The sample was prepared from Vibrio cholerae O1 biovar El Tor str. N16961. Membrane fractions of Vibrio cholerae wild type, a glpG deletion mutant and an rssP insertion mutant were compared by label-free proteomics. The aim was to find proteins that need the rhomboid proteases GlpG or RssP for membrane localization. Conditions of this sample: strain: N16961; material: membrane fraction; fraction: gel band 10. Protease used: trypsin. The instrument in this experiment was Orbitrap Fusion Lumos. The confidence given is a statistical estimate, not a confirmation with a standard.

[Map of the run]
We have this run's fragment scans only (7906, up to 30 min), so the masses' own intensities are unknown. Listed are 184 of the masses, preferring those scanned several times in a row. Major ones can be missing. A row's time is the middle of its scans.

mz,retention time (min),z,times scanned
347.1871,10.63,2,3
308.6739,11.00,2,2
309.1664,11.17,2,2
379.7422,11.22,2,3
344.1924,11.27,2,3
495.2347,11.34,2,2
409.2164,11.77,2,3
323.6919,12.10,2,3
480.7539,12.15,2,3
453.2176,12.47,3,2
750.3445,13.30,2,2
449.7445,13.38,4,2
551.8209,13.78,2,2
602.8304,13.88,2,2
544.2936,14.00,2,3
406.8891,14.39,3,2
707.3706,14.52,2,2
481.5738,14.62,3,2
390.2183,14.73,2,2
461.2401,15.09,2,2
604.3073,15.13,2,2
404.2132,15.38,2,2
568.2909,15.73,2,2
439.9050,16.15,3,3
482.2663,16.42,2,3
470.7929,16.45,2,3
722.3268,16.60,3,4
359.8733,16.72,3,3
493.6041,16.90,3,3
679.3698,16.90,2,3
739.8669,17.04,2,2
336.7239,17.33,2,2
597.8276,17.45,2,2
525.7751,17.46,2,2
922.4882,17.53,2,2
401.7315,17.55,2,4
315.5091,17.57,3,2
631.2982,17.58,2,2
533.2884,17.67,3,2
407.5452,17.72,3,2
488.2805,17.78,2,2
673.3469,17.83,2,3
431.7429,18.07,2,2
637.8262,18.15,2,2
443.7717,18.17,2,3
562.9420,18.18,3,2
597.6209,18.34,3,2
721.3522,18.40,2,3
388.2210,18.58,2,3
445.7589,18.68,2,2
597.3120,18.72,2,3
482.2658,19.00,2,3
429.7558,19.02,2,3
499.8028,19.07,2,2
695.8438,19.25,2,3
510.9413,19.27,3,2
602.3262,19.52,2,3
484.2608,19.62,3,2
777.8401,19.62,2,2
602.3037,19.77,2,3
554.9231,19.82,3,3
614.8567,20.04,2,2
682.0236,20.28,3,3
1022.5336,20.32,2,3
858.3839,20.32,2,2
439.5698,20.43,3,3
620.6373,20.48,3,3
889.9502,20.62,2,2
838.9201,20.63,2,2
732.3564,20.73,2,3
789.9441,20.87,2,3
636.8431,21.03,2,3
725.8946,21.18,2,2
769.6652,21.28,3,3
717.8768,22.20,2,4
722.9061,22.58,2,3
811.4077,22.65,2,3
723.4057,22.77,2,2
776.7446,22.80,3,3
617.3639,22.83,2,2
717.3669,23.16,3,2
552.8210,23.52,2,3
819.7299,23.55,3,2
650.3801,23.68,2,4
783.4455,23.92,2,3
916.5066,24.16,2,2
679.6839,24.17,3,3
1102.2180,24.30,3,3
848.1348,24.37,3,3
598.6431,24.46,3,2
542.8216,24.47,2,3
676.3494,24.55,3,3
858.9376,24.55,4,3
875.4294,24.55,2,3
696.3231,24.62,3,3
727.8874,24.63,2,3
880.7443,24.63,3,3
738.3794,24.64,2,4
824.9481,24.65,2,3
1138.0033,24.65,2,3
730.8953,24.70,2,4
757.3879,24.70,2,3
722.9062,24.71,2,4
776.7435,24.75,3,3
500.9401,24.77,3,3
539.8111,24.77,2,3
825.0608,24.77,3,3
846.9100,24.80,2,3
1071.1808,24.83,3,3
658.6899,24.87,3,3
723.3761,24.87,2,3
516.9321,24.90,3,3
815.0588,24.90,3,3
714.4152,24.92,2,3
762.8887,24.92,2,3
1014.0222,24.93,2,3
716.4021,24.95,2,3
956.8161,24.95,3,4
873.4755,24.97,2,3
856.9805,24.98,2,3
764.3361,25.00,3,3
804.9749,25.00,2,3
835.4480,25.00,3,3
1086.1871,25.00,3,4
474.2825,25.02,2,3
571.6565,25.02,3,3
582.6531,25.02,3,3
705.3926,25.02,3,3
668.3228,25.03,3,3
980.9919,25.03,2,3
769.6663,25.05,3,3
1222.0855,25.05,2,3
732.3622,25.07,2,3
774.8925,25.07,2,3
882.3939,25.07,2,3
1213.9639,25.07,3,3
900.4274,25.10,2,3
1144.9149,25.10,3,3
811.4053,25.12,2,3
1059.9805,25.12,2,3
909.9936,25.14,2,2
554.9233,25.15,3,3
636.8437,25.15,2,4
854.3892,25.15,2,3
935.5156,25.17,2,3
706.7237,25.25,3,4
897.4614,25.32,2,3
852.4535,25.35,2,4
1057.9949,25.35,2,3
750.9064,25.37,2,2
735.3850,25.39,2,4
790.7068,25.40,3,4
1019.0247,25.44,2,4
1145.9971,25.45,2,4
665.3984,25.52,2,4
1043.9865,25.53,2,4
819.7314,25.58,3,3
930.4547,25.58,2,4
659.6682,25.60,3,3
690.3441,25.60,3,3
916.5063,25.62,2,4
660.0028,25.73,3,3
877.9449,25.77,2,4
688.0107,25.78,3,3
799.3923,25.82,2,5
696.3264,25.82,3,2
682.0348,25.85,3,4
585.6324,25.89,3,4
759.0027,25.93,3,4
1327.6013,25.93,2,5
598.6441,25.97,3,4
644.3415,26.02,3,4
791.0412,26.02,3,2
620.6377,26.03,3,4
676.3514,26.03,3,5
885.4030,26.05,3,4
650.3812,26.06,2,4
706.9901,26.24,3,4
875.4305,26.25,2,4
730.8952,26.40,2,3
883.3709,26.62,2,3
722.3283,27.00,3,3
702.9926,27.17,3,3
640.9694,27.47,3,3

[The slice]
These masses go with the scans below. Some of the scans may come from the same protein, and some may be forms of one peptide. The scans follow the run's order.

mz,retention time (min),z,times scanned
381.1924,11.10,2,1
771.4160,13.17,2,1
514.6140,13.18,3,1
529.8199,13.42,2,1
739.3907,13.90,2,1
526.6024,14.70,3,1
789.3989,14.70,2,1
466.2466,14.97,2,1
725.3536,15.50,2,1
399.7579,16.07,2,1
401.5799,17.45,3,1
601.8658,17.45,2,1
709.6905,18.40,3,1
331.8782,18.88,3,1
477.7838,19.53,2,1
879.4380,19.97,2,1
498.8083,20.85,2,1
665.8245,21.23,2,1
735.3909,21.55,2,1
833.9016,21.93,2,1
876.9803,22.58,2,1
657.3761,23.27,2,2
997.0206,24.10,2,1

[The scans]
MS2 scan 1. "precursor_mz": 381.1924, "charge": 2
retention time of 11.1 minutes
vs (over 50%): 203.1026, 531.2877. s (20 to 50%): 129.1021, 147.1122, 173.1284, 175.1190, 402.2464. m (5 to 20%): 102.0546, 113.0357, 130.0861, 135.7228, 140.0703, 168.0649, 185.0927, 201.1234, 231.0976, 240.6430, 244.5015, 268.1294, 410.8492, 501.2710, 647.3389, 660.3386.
ID: TTPSNNK (prob. 70%); anything else (prob. 30%)
Annotated peaks:
ion	m/z
y1-18	129.1021
y1-17	130.0861
y1	147.1122
b2-18	185.0927
b2	203.1026
y6	660.3386

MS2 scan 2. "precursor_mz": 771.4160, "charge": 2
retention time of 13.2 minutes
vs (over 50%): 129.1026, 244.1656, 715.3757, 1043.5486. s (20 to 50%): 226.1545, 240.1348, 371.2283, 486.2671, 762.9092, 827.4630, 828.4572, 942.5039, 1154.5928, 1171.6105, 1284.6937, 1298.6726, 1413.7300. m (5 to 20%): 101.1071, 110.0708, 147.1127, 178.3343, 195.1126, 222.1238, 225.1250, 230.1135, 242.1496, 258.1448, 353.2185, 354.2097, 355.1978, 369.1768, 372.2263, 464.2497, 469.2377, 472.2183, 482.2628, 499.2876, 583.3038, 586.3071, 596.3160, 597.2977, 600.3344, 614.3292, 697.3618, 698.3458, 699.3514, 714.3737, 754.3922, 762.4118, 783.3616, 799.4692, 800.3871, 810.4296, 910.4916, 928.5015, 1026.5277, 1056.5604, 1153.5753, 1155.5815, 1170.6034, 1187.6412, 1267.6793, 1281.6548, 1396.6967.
ID: KELQTNITQNQPK (prob. 99%)
Annotated peaks:
ion	m/z
a1	101.1071
y1-18	129.1026
y1	147.1127
y2-18	226.1545
internal QT	230.1135
b2-18	240.1348
internal LQ	242.1496
y2	244.1656
b2	258.1448
b3-18	353.2185
y3-17	355.1978
b3	371.2283
y3	372.2263
y4-17	469.2377
internal TQNQ	472.2183
b4-17	482.2628
y4	486.2671
b4	499.2876
b5-17	583.3038
y10^2	586.3071
y5-17	597.2977
b5	600.3344
y5	614.3292
y6-17	698.3458
b6	714.3737
y6	715.3757
precursor-18^2	762.4118
precursor-17^2	762.9092
a7	799.4692
b7-17	810.4296
b7	827.4630
y7	828.4572
b8-18	910.4916
b8	928.5015
y8	942.5039
y9-17	1026.5277
y9	1043.5486
b9	1056.5604
b10-17	1153.5753
y10-17	1154.5928
b10	1170.6034
y10	1171.6105
y11-17	1267.6793
b11-17	1281.6548
y11	1284.6937
b11	1298.6726
y12-17	1396.6967
y12	1413.7300

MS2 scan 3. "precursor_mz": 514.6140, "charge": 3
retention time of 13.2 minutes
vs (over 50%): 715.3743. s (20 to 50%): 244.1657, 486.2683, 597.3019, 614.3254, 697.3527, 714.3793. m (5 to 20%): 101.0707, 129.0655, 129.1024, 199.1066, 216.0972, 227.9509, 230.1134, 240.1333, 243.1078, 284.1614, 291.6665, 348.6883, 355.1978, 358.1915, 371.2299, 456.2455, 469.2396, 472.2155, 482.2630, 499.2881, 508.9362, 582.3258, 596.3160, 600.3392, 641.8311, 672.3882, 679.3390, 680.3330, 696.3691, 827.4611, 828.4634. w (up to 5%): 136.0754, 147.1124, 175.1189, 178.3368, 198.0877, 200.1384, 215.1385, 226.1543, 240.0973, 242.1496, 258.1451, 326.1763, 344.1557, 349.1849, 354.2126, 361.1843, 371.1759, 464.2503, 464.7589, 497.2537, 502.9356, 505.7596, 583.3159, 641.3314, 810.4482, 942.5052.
The same neutral mass as scan 2, in a different charge state and at about the same time. The peaks in common include that scan's b7, y1, y2, y4, y5, y6, y7 and y8.
ID: KELQTNITQNQPK (prob. 99%)
Annotated peaks:
ion	m/z
imm Q	101.0707
y1-18	129.1024
y1	147.1124
internal TN-18	198.0877
internal IT	215.1385
internal TN	216.0972
y2-18	226.1543
internal QT	230.1134
b2-18	240.1333
internal LQ	242.1496
internal QN	243.1078
y2	244.1657
b2	258.1451
b5-18^2	291.6665
internal QTN	344.1557
b6-18^2	348.6883
y3-18	354.2126
y3-17	355.1978
y6^2	358.1915
b3	371.2299
b8-17^2	456.2455
b8^2	464.7589
y4-17	469.2396
internal TQNQ	472.2155
b4-17	482.2630
y4	486.2683
b4	499.2881
precursor-17^3	508.9362
b5-18	582.3258
b5-17	583.3159
y5-17	597.3019
b5	600.3392
y5	614.3254
b11-17^2	641.3314
b6-18	696.3691
b6-17	697.3527
b6	714.3793
y6	715.3743
b7	827.4611
y7	828.4634
y8	942.5052

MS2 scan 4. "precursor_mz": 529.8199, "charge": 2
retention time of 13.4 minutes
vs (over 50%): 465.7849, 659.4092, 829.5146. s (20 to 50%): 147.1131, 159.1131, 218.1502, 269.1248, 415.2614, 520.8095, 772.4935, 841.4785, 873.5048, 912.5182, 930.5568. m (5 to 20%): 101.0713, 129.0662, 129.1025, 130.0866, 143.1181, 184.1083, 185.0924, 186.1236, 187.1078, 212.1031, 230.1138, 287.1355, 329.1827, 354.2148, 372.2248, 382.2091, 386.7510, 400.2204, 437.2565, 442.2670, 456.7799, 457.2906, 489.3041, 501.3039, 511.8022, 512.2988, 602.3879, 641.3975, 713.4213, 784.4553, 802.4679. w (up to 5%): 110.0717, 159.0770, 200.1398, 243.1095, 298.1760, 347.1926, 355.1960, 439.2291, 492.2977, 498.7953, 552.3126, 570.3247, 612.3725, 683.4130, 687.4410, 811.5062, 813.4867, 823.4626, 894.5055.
ID: QTVAVAVKSR (prob. 35%); anything else (prob. 65%)
Annotated peaks:
ion	m/z
a1	101.0713
b2-18	212.1031
b2	230.1138
b3	329.1827
y3-18	372.2248
b4-18	382.2091
b4	400.2204
y8^2	415.2614
y9-18^2	456.7799
y9^2	465.7849
y4	489.3041
precursor-18^2	520.8095
b6-18	552.3126
b6	570.3247
y6-18	641.3975
y6	659.4092
y7-17	713.4213
y8-18	811.5062
y8	829.5146
y9	930.5568

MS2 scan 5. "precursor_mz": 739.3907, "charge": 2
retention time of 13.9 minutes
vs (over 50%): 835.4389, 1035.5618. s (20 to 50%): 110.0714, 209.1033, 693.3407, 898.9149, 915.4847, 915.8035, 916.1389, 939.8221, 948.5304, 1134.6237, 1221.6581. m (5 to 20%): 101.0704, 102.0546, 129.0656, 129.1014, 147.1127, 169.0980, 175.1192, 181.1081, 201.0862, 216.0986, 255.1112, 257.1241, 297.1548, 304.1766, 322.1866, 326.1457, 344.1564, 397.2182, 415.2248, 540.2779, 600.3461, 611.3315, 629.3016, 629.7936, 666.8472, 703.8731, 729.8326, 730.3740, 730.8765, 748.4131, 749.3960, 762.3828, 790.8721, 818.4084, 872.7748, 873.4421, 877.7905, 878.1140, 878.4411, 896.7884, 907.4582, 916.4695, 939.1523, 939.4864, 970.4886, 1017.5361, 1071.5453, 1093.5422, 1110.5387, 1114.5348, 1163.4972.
ID: AGQSVSLSGQRPYK (prob. 99%)
Annotated peaks:
ion	m/z
a2	101.0704
b2	129.0656
y1-18	129.1014
y1	147.1127
internal QS	216.0986
b3	257.1241
b4-18	326.1457
b4	344.1564
y11^2	611.3315
y12-17^2	666.8472
y13^2	703.8731
b8	730.3740
precursor-17^2	730.8765
y6	748.4131
y7-17	818.4084
y7	835.4389
y8	948.5304
y9-18	1017.5361
y9	1035.5618
b11	1071.5453
y10	1134.6237
y11	1221.6581

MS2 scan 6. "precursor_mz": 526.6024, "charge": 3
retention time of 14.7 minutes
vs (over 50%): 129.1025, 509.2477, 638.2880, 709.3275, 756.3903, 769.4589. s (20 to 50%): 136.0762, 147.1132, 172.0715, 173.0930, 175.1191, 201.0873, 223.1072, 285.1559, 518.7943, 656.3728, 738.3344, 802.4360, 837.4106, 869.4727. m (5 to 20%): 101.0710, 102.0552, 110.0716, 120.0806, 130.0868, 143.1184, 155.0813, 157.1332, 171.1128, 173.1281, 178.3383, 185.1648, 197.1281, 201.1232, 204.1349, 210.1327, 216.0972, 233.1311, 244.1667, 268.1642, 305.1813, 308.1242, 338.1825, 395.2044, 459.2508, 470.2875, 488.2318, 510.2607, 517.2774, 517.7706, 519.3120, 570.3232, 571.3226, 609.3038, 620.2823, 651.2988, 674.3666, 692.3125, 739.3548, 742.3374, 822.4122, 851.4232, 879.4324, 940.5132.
ID: KIAEQEGIAENGYR (prob. 99%)
Annotated peaks:
ion	m/z
imm Q	101.0710
imm E	102.0552
imm Y	136.0762
y1	175.1191
y2	338.1825
y3	395.2044
y4	509.2477
b5	570.3232
y5-18	620.2823
y5	638.2880
y6	709.3275
b7	756.3903
y7	822.4122
b8	869.4727
y8	879.4324
b9	940.5132
Probably mixed in: NGIIHTTIGK, charge 2, m/z 527.31; its peaks: y1 147.1132, b2 172.0715, y2 204.1349, b3 285.1559, y5 519.3120, y6 656.3728, y7 769.4589

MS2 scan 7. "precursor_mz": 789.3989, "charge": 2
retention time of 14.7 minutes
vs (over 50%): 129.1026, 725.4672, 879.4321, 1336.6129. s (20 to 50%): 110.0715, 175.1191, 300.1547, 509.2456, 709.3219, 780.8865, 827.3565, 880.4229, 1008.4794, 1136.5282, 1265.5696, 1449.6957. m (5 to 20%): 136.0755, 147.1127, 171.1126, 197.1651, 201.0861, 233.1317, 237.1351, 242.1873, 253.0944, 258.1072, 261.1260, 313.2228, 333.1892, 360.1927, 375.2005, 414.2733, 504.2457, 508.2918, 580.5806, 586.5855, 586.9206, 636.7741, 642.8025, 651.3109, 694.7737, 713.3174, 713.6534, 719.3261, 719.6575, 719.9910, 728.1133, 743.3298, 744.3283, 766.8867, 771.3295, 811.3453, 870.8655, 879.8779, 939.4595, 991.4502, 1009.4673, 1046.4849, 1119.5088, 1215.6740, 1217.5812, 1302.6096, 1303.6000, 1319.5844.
The same neutral mass as scan 6, in a different charge state and at about the same time. Recurring here: that scan's y1, y4, y6 and y8.
ID: KIAEQEGIAENGYR (prob. 99%)
Annotated peaks:
ion	m/z
imm Y	136.0755
y1	175.1191
b2	242.1873
internal EGI	300.1547
b3	313.2228
y4	509.2456
y6	709.3219
precursor-17^2	780.8865
y8	879.4321
y9-17	991.4502
y9	1008.4794
y10-17	1119.5088
y10	1136.5282
y11	1265.5696
y12-17	1319.5844
y12	1336.6129
y13	1449.6957

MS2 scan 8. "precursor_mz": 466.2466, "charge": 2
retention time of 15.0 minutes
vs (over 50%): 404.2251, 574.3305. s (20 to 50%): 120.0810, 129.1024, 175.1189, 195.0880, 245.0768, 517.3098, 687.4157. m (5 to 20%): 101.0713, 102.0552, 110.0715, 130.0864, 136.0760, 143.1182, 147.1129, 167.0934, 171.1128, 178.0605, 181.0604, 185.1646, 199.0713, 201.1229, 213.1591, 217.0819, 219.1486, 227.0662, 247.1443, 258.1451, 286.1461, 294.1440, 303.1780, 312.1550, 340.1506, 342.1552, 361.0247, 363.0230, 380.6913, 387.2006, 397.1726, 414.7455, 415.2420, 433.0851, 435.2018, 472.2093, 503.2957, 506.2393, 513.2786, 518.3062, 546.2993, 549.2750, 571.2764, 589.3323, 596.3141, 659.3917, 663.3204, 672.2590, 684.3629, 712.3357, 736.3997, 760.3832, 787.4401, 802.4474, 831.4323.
ID: EDLGLTQR (prob. 99%)
Annotated peaks:
ion	m/z
imm Q	101.0713
a1	102.0552
internal LG-28	143.1182
internal LG	171.1128
y1	175.1189
a2	217.0819
b2-18	227.0662
b2	245.0768
y2	303.1780
b3-18	340.1506
y3-17	387.2006
b4-18	397.1726
y3	404.2251
y4	517.3098
y5	574.3305
y6	687.4157
y7	802.4474

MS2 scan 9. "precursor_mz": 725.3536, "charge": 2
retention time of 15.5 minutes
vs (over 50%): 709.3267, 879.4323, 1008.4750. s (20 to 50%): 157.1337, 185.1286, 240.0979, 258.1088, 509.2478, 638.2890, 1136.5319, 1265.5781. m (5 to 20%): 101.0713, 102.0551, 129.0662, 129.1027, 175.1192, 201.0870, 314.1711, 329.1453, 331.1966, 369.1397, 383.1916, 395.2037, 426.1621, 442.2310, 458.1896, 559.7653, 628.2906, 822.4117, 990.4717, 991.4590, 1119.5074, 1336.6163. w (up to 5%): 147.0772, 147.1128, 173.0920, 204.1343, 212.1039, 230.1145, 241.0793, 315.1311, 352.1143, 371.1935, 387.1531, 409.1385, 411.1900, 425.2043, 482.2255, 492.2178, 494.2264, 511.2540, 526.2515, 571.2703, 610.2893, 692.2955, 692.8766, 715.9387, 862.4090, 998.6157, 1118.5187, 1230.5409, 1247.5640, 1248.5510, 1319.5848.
Compared with scan 7, this peptide measures about 128.09 Da lighter. Recurring here: scan 7's y1, y4, y6, y8, y9, y10, y11 and y12. Shifted by that mass: scan 7's b3 to 185.1286 (b2 here).
ID: IAEQEGIAENGYR (prob. 99%)
Annotated peaks:
ion	m/z
imm Q	101.0713
imm E	102.0551
a2	157.1337
internal AE-28	173.0920
y1	175.1192
b2	185.1286
internal AE	201.0870
internal EQ-28	230.1145
internal EQ-18	240.0979
internal EQ	258.1088
b3	314.1711
internal QEG	315.1311
internal AEQ	329.1453
internal EQE-18	369.1397
internal EGIA	371.1935
internal EQE	387.1531
y3	395.2037
b4-17	425.2043
b4	442.2310
internal AEQE	458.1896
y4-17	492.2178
y4	509.2478
y10-18^2	559.7653
b5	571.2703
b6-18	610.2893
b6	628.2906
y5	638.2890
y6-17	692.2955
y6	709.3267
y7	822.4117
y8-17	862.4090
y8	879.4323
y9-18	990.4717
y9	1008.4750
y10-18	1118.5187
y10-17	1119.5074
y10	1136.5319
y11-18	1247.5640
y11-17	1248.5510
y11	1265.5781
y12-17	1319.5848
y12	1336.6163

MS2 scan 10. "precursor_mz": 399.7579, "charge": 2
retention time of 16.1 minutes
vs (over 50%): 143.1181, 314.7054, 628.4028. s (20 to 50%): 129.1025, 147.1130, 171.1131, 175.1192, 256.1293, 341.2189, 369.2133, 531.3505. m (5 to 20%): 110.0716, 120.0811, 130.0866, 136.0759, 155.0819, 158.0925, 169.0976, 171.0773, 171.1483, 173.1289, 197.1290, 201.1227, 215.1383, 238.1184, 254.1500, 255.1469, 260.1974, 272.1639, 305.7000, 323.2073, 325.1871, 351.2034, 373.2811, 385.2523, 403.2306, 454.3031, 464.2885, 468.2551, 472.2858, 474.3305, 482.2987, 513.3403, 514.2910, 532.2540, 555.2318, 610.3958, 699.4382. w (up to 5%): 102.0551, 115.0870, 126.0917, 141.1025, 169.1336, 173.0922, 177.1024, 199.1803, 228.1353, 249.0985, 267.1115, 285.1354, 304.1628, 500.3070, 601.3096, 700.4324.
ID: VAPGTLLK (prob. 99%)
Annotated peaks:
ion	m/z
y1-18	129.1025
y1-17	130.0866
internal AP-28	141.1025
a2	143.1181
y1	147.1130
internal PG	155.0819
internal AP	169.0976
b2	171.1131
internal TL-18	197.1290
internal TL	215.1383
internal PGT-18	238.1184
internal PGT	256.1293
y2	260.1974
y6-18^2	305.7000
y6^2	314.7054
b4	325.1871
y7-18^2	341.2189
internal PGTL	369.2133
y3	373.2811
y4	474.3305
internal PGTLL	482.2987
y5-18	513.3403
y5	531.3505
y6-18	610.3958
y6	628.4028
y7	699.4382

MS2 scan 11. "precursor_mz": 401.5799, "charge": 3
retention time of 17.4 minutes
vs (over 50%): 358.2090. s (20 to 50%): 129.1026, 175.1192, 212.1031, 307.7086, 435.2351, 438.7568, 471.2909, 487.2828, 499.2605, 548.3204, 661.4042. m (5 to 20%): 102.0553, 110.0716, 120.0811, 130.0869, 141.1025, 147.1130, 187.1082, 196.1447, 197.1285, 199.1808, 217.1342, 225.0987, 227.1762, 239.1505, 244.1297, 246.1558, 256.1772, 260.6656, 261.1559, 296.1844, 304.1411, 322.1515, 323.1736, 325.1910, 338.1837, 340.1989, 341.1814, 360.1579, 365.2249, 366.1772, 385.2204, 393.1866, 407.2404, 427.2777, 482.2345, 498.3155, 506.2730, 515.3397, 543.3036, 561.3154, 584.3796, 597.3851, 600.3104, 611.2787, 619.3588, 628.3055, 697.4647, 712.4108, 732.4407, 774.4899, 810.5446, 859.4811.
ID: APSHILIIPNK (prob. 99%)
Annotated peaks:
ion	m/z
imm H	110.0716
y1-18	129.1026
y1-17	130.0869
a2	141.1025
y1	147.1130
y2-17	244.1297
y2	261.1559
internal PSH-18	304.1411
internal PSH	322.1515
internal SHI	338.1837
y3-18	340.1989
y3-17	341.1814
y3	358.2090
b4	393.1866
internal PSHI	435.2351
y4	471.2909
b5	506.2730
internal PSHIL	548.3204
y5	584.3796
b6	619.3588
internal PSHILI	661.4042
y6	697.4647
b7	732.4407
y7	810.5446
Probably mixed in: VRENEPFDVALRR, charge 4, m/z 400.97; its peaks: y1 175.1192, b2 256.1772, b3 385.2204, b4 499.2605, y4 515.3397, b5 628.3055

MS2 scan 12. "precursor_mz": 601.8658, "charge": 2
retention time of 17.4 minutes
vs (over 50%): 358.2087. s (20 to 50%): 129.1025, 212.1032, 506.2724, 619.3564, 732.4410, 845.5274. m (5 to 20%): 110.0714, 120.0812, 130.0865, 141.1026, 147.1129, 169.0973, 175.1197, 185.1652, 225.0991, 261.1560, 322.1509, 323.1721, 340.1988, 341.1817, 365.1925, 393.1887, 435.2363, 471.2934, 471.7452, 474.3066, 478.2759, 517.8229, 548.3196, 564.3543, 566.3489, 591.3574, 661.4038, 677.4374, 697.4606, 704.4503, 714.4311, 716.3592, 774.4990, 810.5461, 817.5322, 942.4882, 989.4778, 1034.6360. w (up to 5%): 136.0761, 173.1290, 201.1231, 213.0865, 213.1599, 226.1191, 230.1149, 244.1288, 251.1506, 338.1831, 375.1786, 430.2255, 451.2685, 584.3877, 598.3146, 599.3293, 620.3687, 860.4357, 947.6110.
Same neutral mass as scan 11, in a different charge state and at about the same time. Recurring here: scan 11's b6, b7, y1, y2, y3, y4, y6 and y7.
ID: APSHILIIPNK (prob. 99%)
Annotated peaks:
ion	m/z
imm H	110.0714
y1-18	129.1025
y1-17	130.0865
a2	141.1026
y1	147.1129
b2	169.0973
internal PN	212.1032
internal SH	225.0991
y2-17	244.1288
internal HI	251.1506
y2	261.1560
internal PSH	322.1509
internal SHI	338.1831
y3-18	340.1988
y3-17	341.1817
y3	358.2087
a4	365.1925
b4-18	375.1786
b4	393.1887
internal PSHI	435.2363
internal SHIL	451.2685
y4	471.2934
y8^2	474.3066
a5	478.2759
b5	506.2724
y9^2	517.8229
internal PSHIL	548.3196
y10^2	566.3489
b6	619.3564
internal PSHILI	661.4038
y6	697.4606
a7	704.4503
b7-18	714.4311
b7	732.4410
y7	810.5461
a8	817.5322
b8	845.5274
y8	947.6110
y9	1034.6360

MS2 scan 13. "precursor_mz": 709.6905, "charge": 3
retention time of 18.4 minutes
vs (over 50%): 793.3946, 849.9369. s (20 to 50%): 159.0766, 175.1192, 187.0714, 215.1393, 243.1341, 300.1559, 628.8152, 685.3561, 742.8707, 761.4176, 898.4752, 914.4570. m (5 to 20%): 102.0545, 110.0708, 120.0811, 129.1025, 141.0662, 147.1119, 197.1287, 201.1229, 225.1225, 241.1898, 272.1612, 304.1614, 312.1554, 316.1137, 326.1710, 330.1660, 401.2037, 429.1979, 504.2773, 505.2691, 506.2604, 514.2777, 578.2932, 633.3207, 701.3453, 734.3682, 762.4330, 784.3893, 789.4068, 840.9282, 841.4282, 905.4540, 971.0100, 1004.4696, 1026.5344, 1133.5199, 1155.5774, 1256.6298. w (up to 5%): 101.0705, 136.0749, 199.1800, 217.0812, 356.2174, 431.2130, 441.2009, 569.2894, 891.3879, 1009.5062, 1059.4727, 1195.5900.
ID: GELEITDLTEQHKETVER (prob. 99%)
Annotated peaks:
ion	m/z
imm Q	101.0705
imm E	102.0545
imm H	110.0708
a2	159.0766
y1	175.1192
b2	187.0714
internal IT-18	197.1287
internal TV	201.1229
internal IT	215.1393
internal TD	217.0812
internal EL-18	225.1225
internal EL	243.1341
a3	272.1612
b3	300.1559
y2	304.1614
internal ITD-18	312.1554
internal ITD	330.1660
internal LEI	356.2174
a4	401.2037
b4	429.1979
internal TDLT	431.2130
y4	504.2773
y9-18^2	569.2894
y9^2	578.2932
y10^2	628.8152
y5	633.3207
y11^2	685.3561
y12^2	742.8707
y6	761.4176
y13-18^2	784.3893
y13^2	793.3946
y14-18^2	840.9282
y14-17^2	841.4282
y14^2	849.9369
y7	898.4752
y15-18^2	905.4540
y15^2	914.4570
y8-17	1009.5062
y8	1026.5344
y9	1155.5774
y10	1256.6298

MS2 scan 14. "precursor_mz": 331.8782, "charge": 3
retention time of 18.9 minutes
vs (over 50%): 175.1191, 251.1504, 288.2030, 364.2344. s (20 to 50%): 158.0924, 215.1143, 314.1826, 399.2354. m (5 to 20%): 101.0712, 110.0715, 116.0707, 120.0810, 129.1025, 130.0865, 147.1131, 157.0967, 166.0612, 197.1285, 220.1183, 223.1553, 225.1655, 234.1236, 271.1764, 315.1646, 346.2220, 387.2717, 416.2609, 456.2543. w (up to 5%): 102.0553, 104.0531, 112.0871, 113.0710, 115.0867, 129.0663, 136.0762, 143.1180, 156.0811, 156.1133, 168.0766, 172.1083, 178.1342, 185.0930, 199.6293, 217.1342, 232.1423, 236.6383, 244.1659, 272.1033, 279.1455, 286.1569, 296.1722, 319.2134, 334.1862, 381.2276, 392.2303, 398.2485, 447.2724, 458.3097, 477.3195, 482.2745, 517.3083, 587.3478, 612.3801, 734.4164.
ID: LHILTQLR (prob. 99%)
Annotated peaks:
ion	m/z
imm Q	101.0712
imm H	110.0715
imm R-17	112.0871
y1-17	158.0924
y1	175.1191
a2	223.1553
b2	251.1504
y2-17	271.1764
y2	288.2030
b3-18	346.2220
b3	364.2344
y3-18	398.2485
y3-17	399.2354
y3	416.2609
b4	477.3195
y4	517.3083
y5-18	612.3801
Probably mixed in: MKFEAVLR, charge 3, m/z 331.86; its peaks: y3 387.2717, y4 458.3097, y5 587.3478, y6 734.4164

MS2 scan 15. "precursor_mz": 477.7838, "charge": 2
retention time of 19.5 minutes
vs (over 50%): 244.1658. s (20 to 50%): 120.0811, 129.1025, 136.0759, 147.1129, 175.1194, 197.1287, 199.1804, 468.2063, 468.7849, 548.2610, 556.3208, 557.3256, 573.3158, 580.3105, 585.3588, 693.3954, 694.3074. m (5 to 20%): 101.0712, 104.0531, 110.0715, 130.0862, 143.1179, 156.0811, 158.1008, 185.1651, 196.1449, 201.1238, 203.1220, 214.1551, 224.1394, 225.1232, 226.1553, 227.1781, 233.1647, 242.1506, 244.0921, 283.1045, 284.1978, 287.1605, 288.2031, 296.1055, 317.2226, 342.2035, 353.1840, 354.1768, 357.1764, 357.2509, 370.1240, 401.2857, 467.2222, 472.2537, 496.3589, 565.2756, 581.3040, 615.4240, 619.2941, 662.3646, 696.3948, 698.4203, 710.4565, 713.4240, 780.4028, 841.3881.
ID: QLQDILPK (prob. 99%)
Annotated peaks:
ion	m/z
a1	101.0712
y1-18	129.1025
y1-17	130.0862
y1	147.1129
a2	214.1551
b2-18	224.1394
b2-17	225.1232
y2-18	226.1553
b2	242.1506
y2	244.1658
internal DIL	342.2035
b3-17	353.1840
internal LQD	357.1764
y3	357.2509
b4-18	467.2222
b4-17	468.2063
precursor-18^2	468.7849
b5-18	580.3105
y5	585.3588
b6-18	693.3954
y6-17	696.3948
y6	713.4240

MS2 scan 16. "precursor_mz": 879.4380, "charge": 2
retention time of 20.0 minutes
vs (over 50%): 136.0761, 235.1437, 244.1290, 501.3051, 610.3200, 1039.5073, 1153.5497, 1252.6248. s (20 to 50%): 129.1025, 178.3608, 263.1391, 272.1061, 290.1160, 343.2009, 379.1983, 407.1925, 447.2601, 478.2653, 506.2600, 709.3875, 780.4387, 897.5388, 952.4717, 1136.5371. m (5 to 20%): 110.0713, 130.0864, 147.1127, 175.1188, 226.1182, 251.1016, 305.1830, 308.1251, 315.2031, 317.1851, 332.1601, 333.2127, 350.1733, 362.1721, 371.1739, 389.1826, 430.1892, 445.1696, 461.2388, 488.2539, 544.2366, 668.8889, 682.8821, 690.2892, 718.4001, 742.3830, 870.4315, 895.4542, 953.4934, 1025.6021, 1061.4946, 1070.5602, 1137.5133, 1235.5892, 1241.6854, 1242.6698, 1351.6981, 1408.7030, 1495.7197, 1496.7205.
ID: VYSGVVNSGDAVYNSVK (prob. 99%)
Annotated peaks:
ion	m/z
y1-18	129.1025
y1-17	130.0864
imm Y	136.0761
y1	147.1127
internal SGV-18	226.1182
a2	235.1437
internal SGV	244.1290
internal YS	251.1016
b2	263.1391
internal YSG	308.1251
y3-18	315.2031
b3-18	332.1601
y3	333.2127
b3	350.1733
a4	379.1983
b4-18	389.1826
b4	407.1925
y4	447.2601
a5	478.2653
b5-18	488.2539
b5	506.2600
y5	610.3200
y6	709.3875
precursor-18^2	870.4315
y8	895.4542
y9	952.4717
y10	1039.5073
y11-17	1136.5371
y11	1153.5497
y12-17	1235.5892
y12	1252.6248
y13	1351.6981
y14	1408.7030
y15	1495.7197
y15 iso1	1496.7205
Probably mixed in: GMTVQNTGAPISVPVGTK, charge 2, m/z 878.97; its peaks: b3 290.1160, y3 305.1830, y5 501.3051, y9 897.5388, y11 1025.6021

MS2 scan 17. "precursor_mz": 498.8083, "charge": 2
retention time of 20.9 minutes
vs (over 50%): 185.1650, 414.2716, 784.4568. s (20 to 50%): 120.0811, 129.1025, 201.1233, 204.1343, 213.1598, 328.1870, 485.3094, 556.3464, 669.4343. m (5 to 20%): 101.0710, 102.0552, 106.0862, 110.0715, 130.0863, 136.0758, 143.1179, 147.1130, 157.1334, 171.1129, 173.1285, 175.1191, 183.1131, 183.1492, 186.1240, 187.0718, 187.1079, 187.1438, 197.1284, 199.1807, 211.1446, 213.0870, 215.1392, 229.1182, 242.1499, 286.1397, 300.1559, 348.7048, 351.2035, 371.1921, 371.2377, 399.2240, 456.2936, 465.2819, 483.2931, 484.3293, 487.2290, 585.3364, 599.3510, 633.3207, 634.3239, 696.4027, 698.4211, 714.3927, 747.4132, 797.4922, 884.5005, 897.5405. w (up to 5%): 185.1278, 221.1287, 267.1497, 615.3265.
ID: VLDLAAPIGK (prob. 99%)
Annotated peaks:
ion	m/z
y1-18	129.1025
y1-17	130.0863
internal IG-28	143.1179
y1	147.1130
internal LA-28	157.1334
internal IG	171.1129
internal PI-28	183.1492
internal LA	185.1278
a2	185.1650
y2-18	186.1240
y2-17	187.1079
internal LD-28	201.1233
y2	204.1343
internal PI	211.1446
b2	213.1598
internal LD	229.1182
internal DLA	300.1559
b3	328.1870
internal DLAA	371.1921
y4	414.2716
y5	485.3094
y6	556.3464
y7	669.4343
y8	784.4568
y9	897.5405

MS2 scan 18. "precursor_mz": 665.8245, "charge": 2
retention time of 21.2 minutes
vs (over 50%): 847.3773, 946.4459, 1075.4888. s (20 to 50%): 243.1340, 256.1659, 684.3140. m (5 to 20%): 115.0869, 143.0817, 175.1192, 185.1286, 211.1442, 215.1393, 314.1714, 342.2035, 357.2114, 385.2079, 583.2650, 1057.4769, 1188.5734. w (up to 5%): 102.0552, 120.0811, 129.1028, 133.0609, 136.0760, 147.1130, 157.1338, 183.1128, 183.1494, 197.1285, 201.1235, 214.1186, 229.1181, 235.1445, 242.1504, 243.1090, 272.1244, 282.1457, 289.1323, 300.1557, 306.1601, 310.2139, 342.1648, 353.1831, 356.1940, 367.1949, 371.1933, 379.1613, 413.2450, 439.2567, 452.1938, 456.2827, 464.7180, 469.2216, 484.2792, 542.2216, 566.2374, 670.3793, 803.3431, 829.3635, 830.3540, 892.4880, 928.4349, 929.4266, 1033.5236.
ID: AALEVYTNYMR (prob. 99%)
Annotated peaks:
ion	m/z
imm E	102.0552
a2	115.0869
imm Y	136.0760
b2	143.0817
internal AL-28	157.1338
y1	175.1192
internal AL	185.1286
internal EV-28	201.1235
internal LE-28	215.1393
internal EV	229.1181
internal LE	243.1340
b3	256.1659
y2-17	289.1323
y2	306.1601
internal ALE	314.1714
internal LEV	342.2035
a4	357.2114
b4-18	367.1949
internal YTN	379.1613
b4	385.2079
y3-17	452.1938
a5	456.2827
y7-18^2	464.7180
y3	469.2216
b5	484.2792
internal YTNY	542.2216
y4-17	566.2374
y4	583.2650
y5	684.3140
y6-18	829.3635
y6-17	830.3540
y6	847.3773
y7-18	928.4349
y7-17	929.4266
y7	946.4459
y8-18	1057.4769
y8	1075.4888
y9	1188.5734

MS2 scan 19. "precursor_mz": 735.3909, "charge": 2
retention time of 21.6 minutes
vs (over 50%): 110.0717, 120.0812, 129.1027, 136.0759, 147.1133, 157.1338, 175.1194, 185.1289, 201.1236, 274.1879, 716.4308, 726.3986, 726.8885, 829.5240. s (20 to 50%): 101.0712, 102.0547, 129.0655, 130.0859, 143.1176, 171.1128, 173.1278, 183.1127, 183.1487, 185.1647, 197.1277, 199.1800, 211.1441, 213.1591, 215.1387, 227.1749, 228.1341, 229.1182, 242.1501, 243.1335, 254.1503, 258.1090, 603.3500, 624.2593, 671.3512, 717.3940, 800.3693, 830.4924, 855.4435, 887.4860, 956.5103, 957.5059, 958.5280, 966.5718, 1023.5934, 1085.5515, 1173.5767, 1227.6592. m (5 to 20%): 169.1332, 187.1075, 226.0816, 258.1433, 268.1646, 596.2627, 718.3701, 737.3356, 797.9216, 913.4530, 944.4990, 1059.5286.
ID: QNGFGHLISIEVR (prob. 90%)
Annotated peaks:
ion	m/z
a1	101.0712
imm E	102.0547
imm H	110.0717
imm F	120.0812
y1	175.1194
b2-17	226.0816
y2	274.1879
y5	603.3500
b6-17	624.2593
y6	716.4308
precursor-18^2	726.3986
precursor-17^2	726.8885
b7-17	737.3356
y7	829.5240
y8	966.5718
y9	1023.5934

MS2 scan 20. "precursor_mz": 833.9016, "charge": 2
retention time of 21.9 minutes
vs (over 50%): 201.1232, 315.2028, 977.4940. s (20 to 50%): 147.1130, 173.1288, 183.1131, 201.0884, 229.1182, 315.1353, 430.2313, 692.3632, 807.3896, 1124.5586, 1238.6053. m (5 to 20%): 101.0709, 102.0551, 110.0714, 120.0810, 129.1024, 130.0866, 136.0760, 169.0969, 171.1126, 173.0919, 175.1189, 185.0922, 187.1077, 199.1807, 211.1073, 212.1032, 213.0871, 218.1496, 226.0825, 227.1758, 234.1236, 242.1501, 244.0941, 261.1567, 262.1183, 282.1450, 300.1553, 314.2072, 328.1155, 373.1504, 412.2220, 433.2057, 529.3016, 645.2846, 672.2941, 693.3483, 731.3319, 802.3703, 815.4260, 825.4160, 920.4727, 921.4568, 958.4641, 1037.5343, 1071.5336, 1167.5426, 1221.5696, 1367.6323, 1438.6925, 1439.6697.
ID: EVAENFGLDYVDPAK (prob. 99%)
Annotated peaks:
ion	m/z
a1	102.0551
imm F	120.0810
y1-18	129.1024
y1-17	130.0866
imm Y	136.0760
y1	147.1130
internal PA	169.0969
internal VA	171.1126
internal AE-28	173.0919
internal DP-28	185.0922
internal AE	201.0884
a2	201.1232
b2-18	211.1073
internal DP	213.0871
y2	218.1496
internal EN-18	226.0825
b2	229.1182
internal NF-28	234.1236
internal EN	244.0941
internal NF	262.1183
b3-18	282.1450
b3	300.1553
y3	315.2028
y4-18	412.2220
y4	430.2313
internal FGLD	433.2057
y5	529.3016
b6-18	672.2941
y6	692.3632
y7	807.3896
y8	920.4727
y9	977.4940
y10	1124.5586
y11-17	1221.5696
y11	1238.6053
y13	1438.6925

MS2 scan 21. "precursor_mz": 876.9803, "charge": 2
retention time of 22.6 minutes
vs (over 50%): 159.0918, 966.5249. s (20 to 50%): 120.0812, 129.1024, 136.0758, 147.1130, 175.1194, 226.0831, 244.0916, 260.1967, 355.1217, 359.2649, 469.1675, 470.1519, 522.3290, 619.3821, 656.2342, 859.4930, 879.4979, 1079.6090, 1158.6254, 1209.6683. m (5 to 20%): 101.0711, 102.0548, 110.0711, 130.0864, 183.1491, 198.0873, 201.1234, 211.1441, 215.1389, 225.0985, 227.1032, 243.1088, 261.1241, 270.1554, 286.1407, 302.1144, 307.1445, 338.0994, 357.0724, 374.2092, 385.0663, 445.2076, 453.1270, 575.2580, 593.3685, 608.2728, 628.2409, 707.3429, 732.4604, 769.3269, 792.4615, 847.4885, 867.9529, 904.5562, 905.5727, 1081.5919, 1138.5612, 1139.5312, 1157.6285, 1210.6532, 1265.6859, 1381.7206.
ID: TSTFALNNATLPYIVK (prob. 90%)
Annotated peaks:
ion	m/z
imm F	120.0812
y1-18	129.1024
y1-17	130.0864
imm Y	136.0758
y1	147.1130
y3	359.2649
y4	522.3290
y5	619.3821
y6	732.4604
y8	904.5562

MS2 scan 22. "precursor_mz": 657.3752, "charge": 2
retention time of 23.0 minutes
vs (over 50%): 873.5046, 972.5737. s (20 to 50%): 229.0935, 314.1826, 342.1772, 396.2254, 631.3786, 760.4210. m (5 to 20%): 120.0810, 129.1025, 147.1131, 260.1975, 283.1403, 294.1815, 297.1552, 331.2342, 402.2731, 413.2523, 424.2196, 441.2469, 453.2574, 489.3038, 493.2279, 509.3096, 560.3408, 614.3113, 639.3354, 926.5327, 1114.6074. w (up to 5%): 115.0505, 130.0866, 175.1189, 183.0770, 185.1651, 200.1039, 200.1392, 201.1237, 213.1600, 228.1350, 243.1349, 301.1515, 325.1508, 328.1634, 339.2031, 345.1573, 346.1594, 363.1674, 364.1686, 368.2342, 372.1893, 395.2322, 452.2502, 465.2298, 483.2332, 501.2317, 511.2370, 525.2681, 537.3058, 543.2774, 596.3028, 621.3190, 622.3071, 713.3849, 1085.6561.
ID: GGNLVLEAASAALK (prob. 99%)
Annotated peaks:
ion	m/z
b2	115.0505
y1-18	129.1025
y1-17	130.0866
y1	147.1131
internal LV-28	185.1651
internal NL-28	200.1392
internal LV	213.1600
internal NL	228.1350
b3	229.0935
internal LE	243.1349
y2	260.1975
internal AASA	301.1515
a4	314.1826
b4-17	325.1508
y3	331.2342
b4	342.1772
y4	402.2731
a5	413.2523
b5-17	424.2196
b5	441.2469
y5	489.3038
b6-17	537.3058
y6	560.3408
y7	631.3786
y8	760.4210
y9	873.5046
y10	972.5737
y11	1085.6561

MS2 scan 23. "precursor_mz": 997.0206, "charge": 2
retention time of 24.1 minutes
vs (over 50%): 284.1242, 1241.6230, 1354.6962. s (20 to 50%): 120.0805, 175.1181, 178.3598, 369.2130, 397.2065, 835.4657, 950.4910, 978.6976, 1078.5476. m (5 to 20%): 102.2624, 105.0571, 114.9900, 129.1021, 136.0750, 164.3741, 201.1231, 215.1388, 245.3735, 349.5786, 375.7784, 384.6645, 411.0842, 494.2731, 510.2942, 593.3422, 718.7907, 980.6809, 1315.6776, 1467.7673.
ID: EIPADILYQDELVTAFR (prob. 99%)
Annotated peaks:
ion	m/z
imm F	120.0805
imm Y	136.0750
y1	175.1181
internal VT	201.1231
a2	215.1388
internal PAD	284.1242
internal IPAD	397.2065
y4	494.2731
internal PADIL	510.2942
y5	593.3422
y7	835.4657
y8	950.4910
y9	1078.5476
y10	1241.6230
y11	1354.6962
y12	1467.7673

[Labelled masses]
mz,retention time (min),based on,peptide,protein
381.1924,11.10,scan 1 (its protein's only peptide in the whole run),TTPSNNK (uncertain),"KAP NTPase domain-containing protein (A0A544BME7), if the peptide is right (rests on one peptide)"
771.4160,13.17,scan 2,KELQTNITQNQPK,Chemotaxis protein CheX (Q9KSQ9)
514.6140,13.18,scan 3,KELQTNITQNQPK,Chemotaxis protein CheX (Q9KSQ9)
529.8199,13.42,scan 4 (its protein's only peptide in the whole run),QTVAVAVKSR (only a guess),"Flagellar M-ring protein (Q9KQ69), if the peptide is right (rests on one peptide)"
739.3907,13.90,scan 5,AGQSVSLSGQRPYK,HTH cro/C1-type domain-containing protein (Q9KTX2)
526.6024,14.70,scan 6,KIAEQEGIAENGYR,Hit family protein (Q9KQV1)
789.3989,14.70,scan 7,KIAEQEGIAENGYR,Hit family protein (Q9KQV1)
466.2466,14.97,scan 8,EDLGLTQR,HTH cro/C1-type domain-containing protein (Q9KTX2)
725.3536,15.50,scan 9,IAEQEGIAENGYR,Hit family protein (Q9KQV1)
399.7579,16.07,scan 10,VAPGTLLK,HTH cro/C1-type domain-containing protein (Q9KTX2)
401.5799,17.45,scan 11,APSHILIIPNK,Hit family protein (Q9KQV1)
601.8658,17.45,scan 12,APSHILIIPNK,Hit family protein (Q9KQV1)
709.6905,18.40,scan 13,GELEITDLTEQHKETVER,"SohB protein, peptidase U7 family (Q9KT45)"
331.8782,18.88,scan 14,LHILTQLR,DUF721 domain-containing protein (Q9KPH3)
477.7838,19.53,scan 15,QLQDILPK,DUF721 domain-containing protein (Q9KPH3)
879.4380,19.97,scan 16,VYSGVVNSGDAVYNSVK,fusA1
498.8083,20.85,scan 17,VLDLAAPIGK,rho
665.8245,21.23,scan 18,AALEVYTNYMR,Chemotaxis protein CheX (Q9KSQ9)
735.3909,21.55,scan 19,QNGFGHLISIEVR,DUF721 domain-containing protein (Q9KPH3)
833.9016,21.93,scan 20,EVAENFGLDYVDPAK,Alanine dehydrogenase (Q9KQU3)
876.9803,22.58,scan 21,TSTFALNNATLPYIVK,Alanine dehydrogenase (Q9KQU3)
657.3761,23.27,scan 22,GGNLVLEAASAALK,DUF721 domain-containing protein (Q9KPH3)
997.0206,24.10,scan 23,EIPADILYQDELVTAFR,Hit family protein (Q9KQV1)

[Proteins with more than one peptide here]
- Scans 2, 3 and 18: 2 peptides of Chemotaxis protein CheX (VC_1197, Q9KSQ9). These scans cover residues 76-86 and 125-137 of its 231 residues.
- Scans 5, 8 and 10: 3 peptides of HTH cro/C1-type domain-containing protein (VC_0758, Q9KTX2). These scans cover residues 58-65, 69-76 and 346-359 of its 393 residues.
- Scans 6, 7, 9, 11, 12 and 23: 4 peptides of Hit family protein (VC_1897, Q9KQV1). These scans cover residues 14-30, 36-46 and 71-84 of its 116 residues.
- Scans 14, 15, 19 and 22: 4 peptides of DUF721 domain-containing protein (VC_2395, Q9KPH3). These scans cover residues 34-41, 54-67 and 75-95 of its 157 residues.
- Scans 20 and 21: 2 peptides of Alanine dehydrogenase (VC_1905, Q9KQU3). These scans cover residues 308-323 and 354-368 of its 374 residues.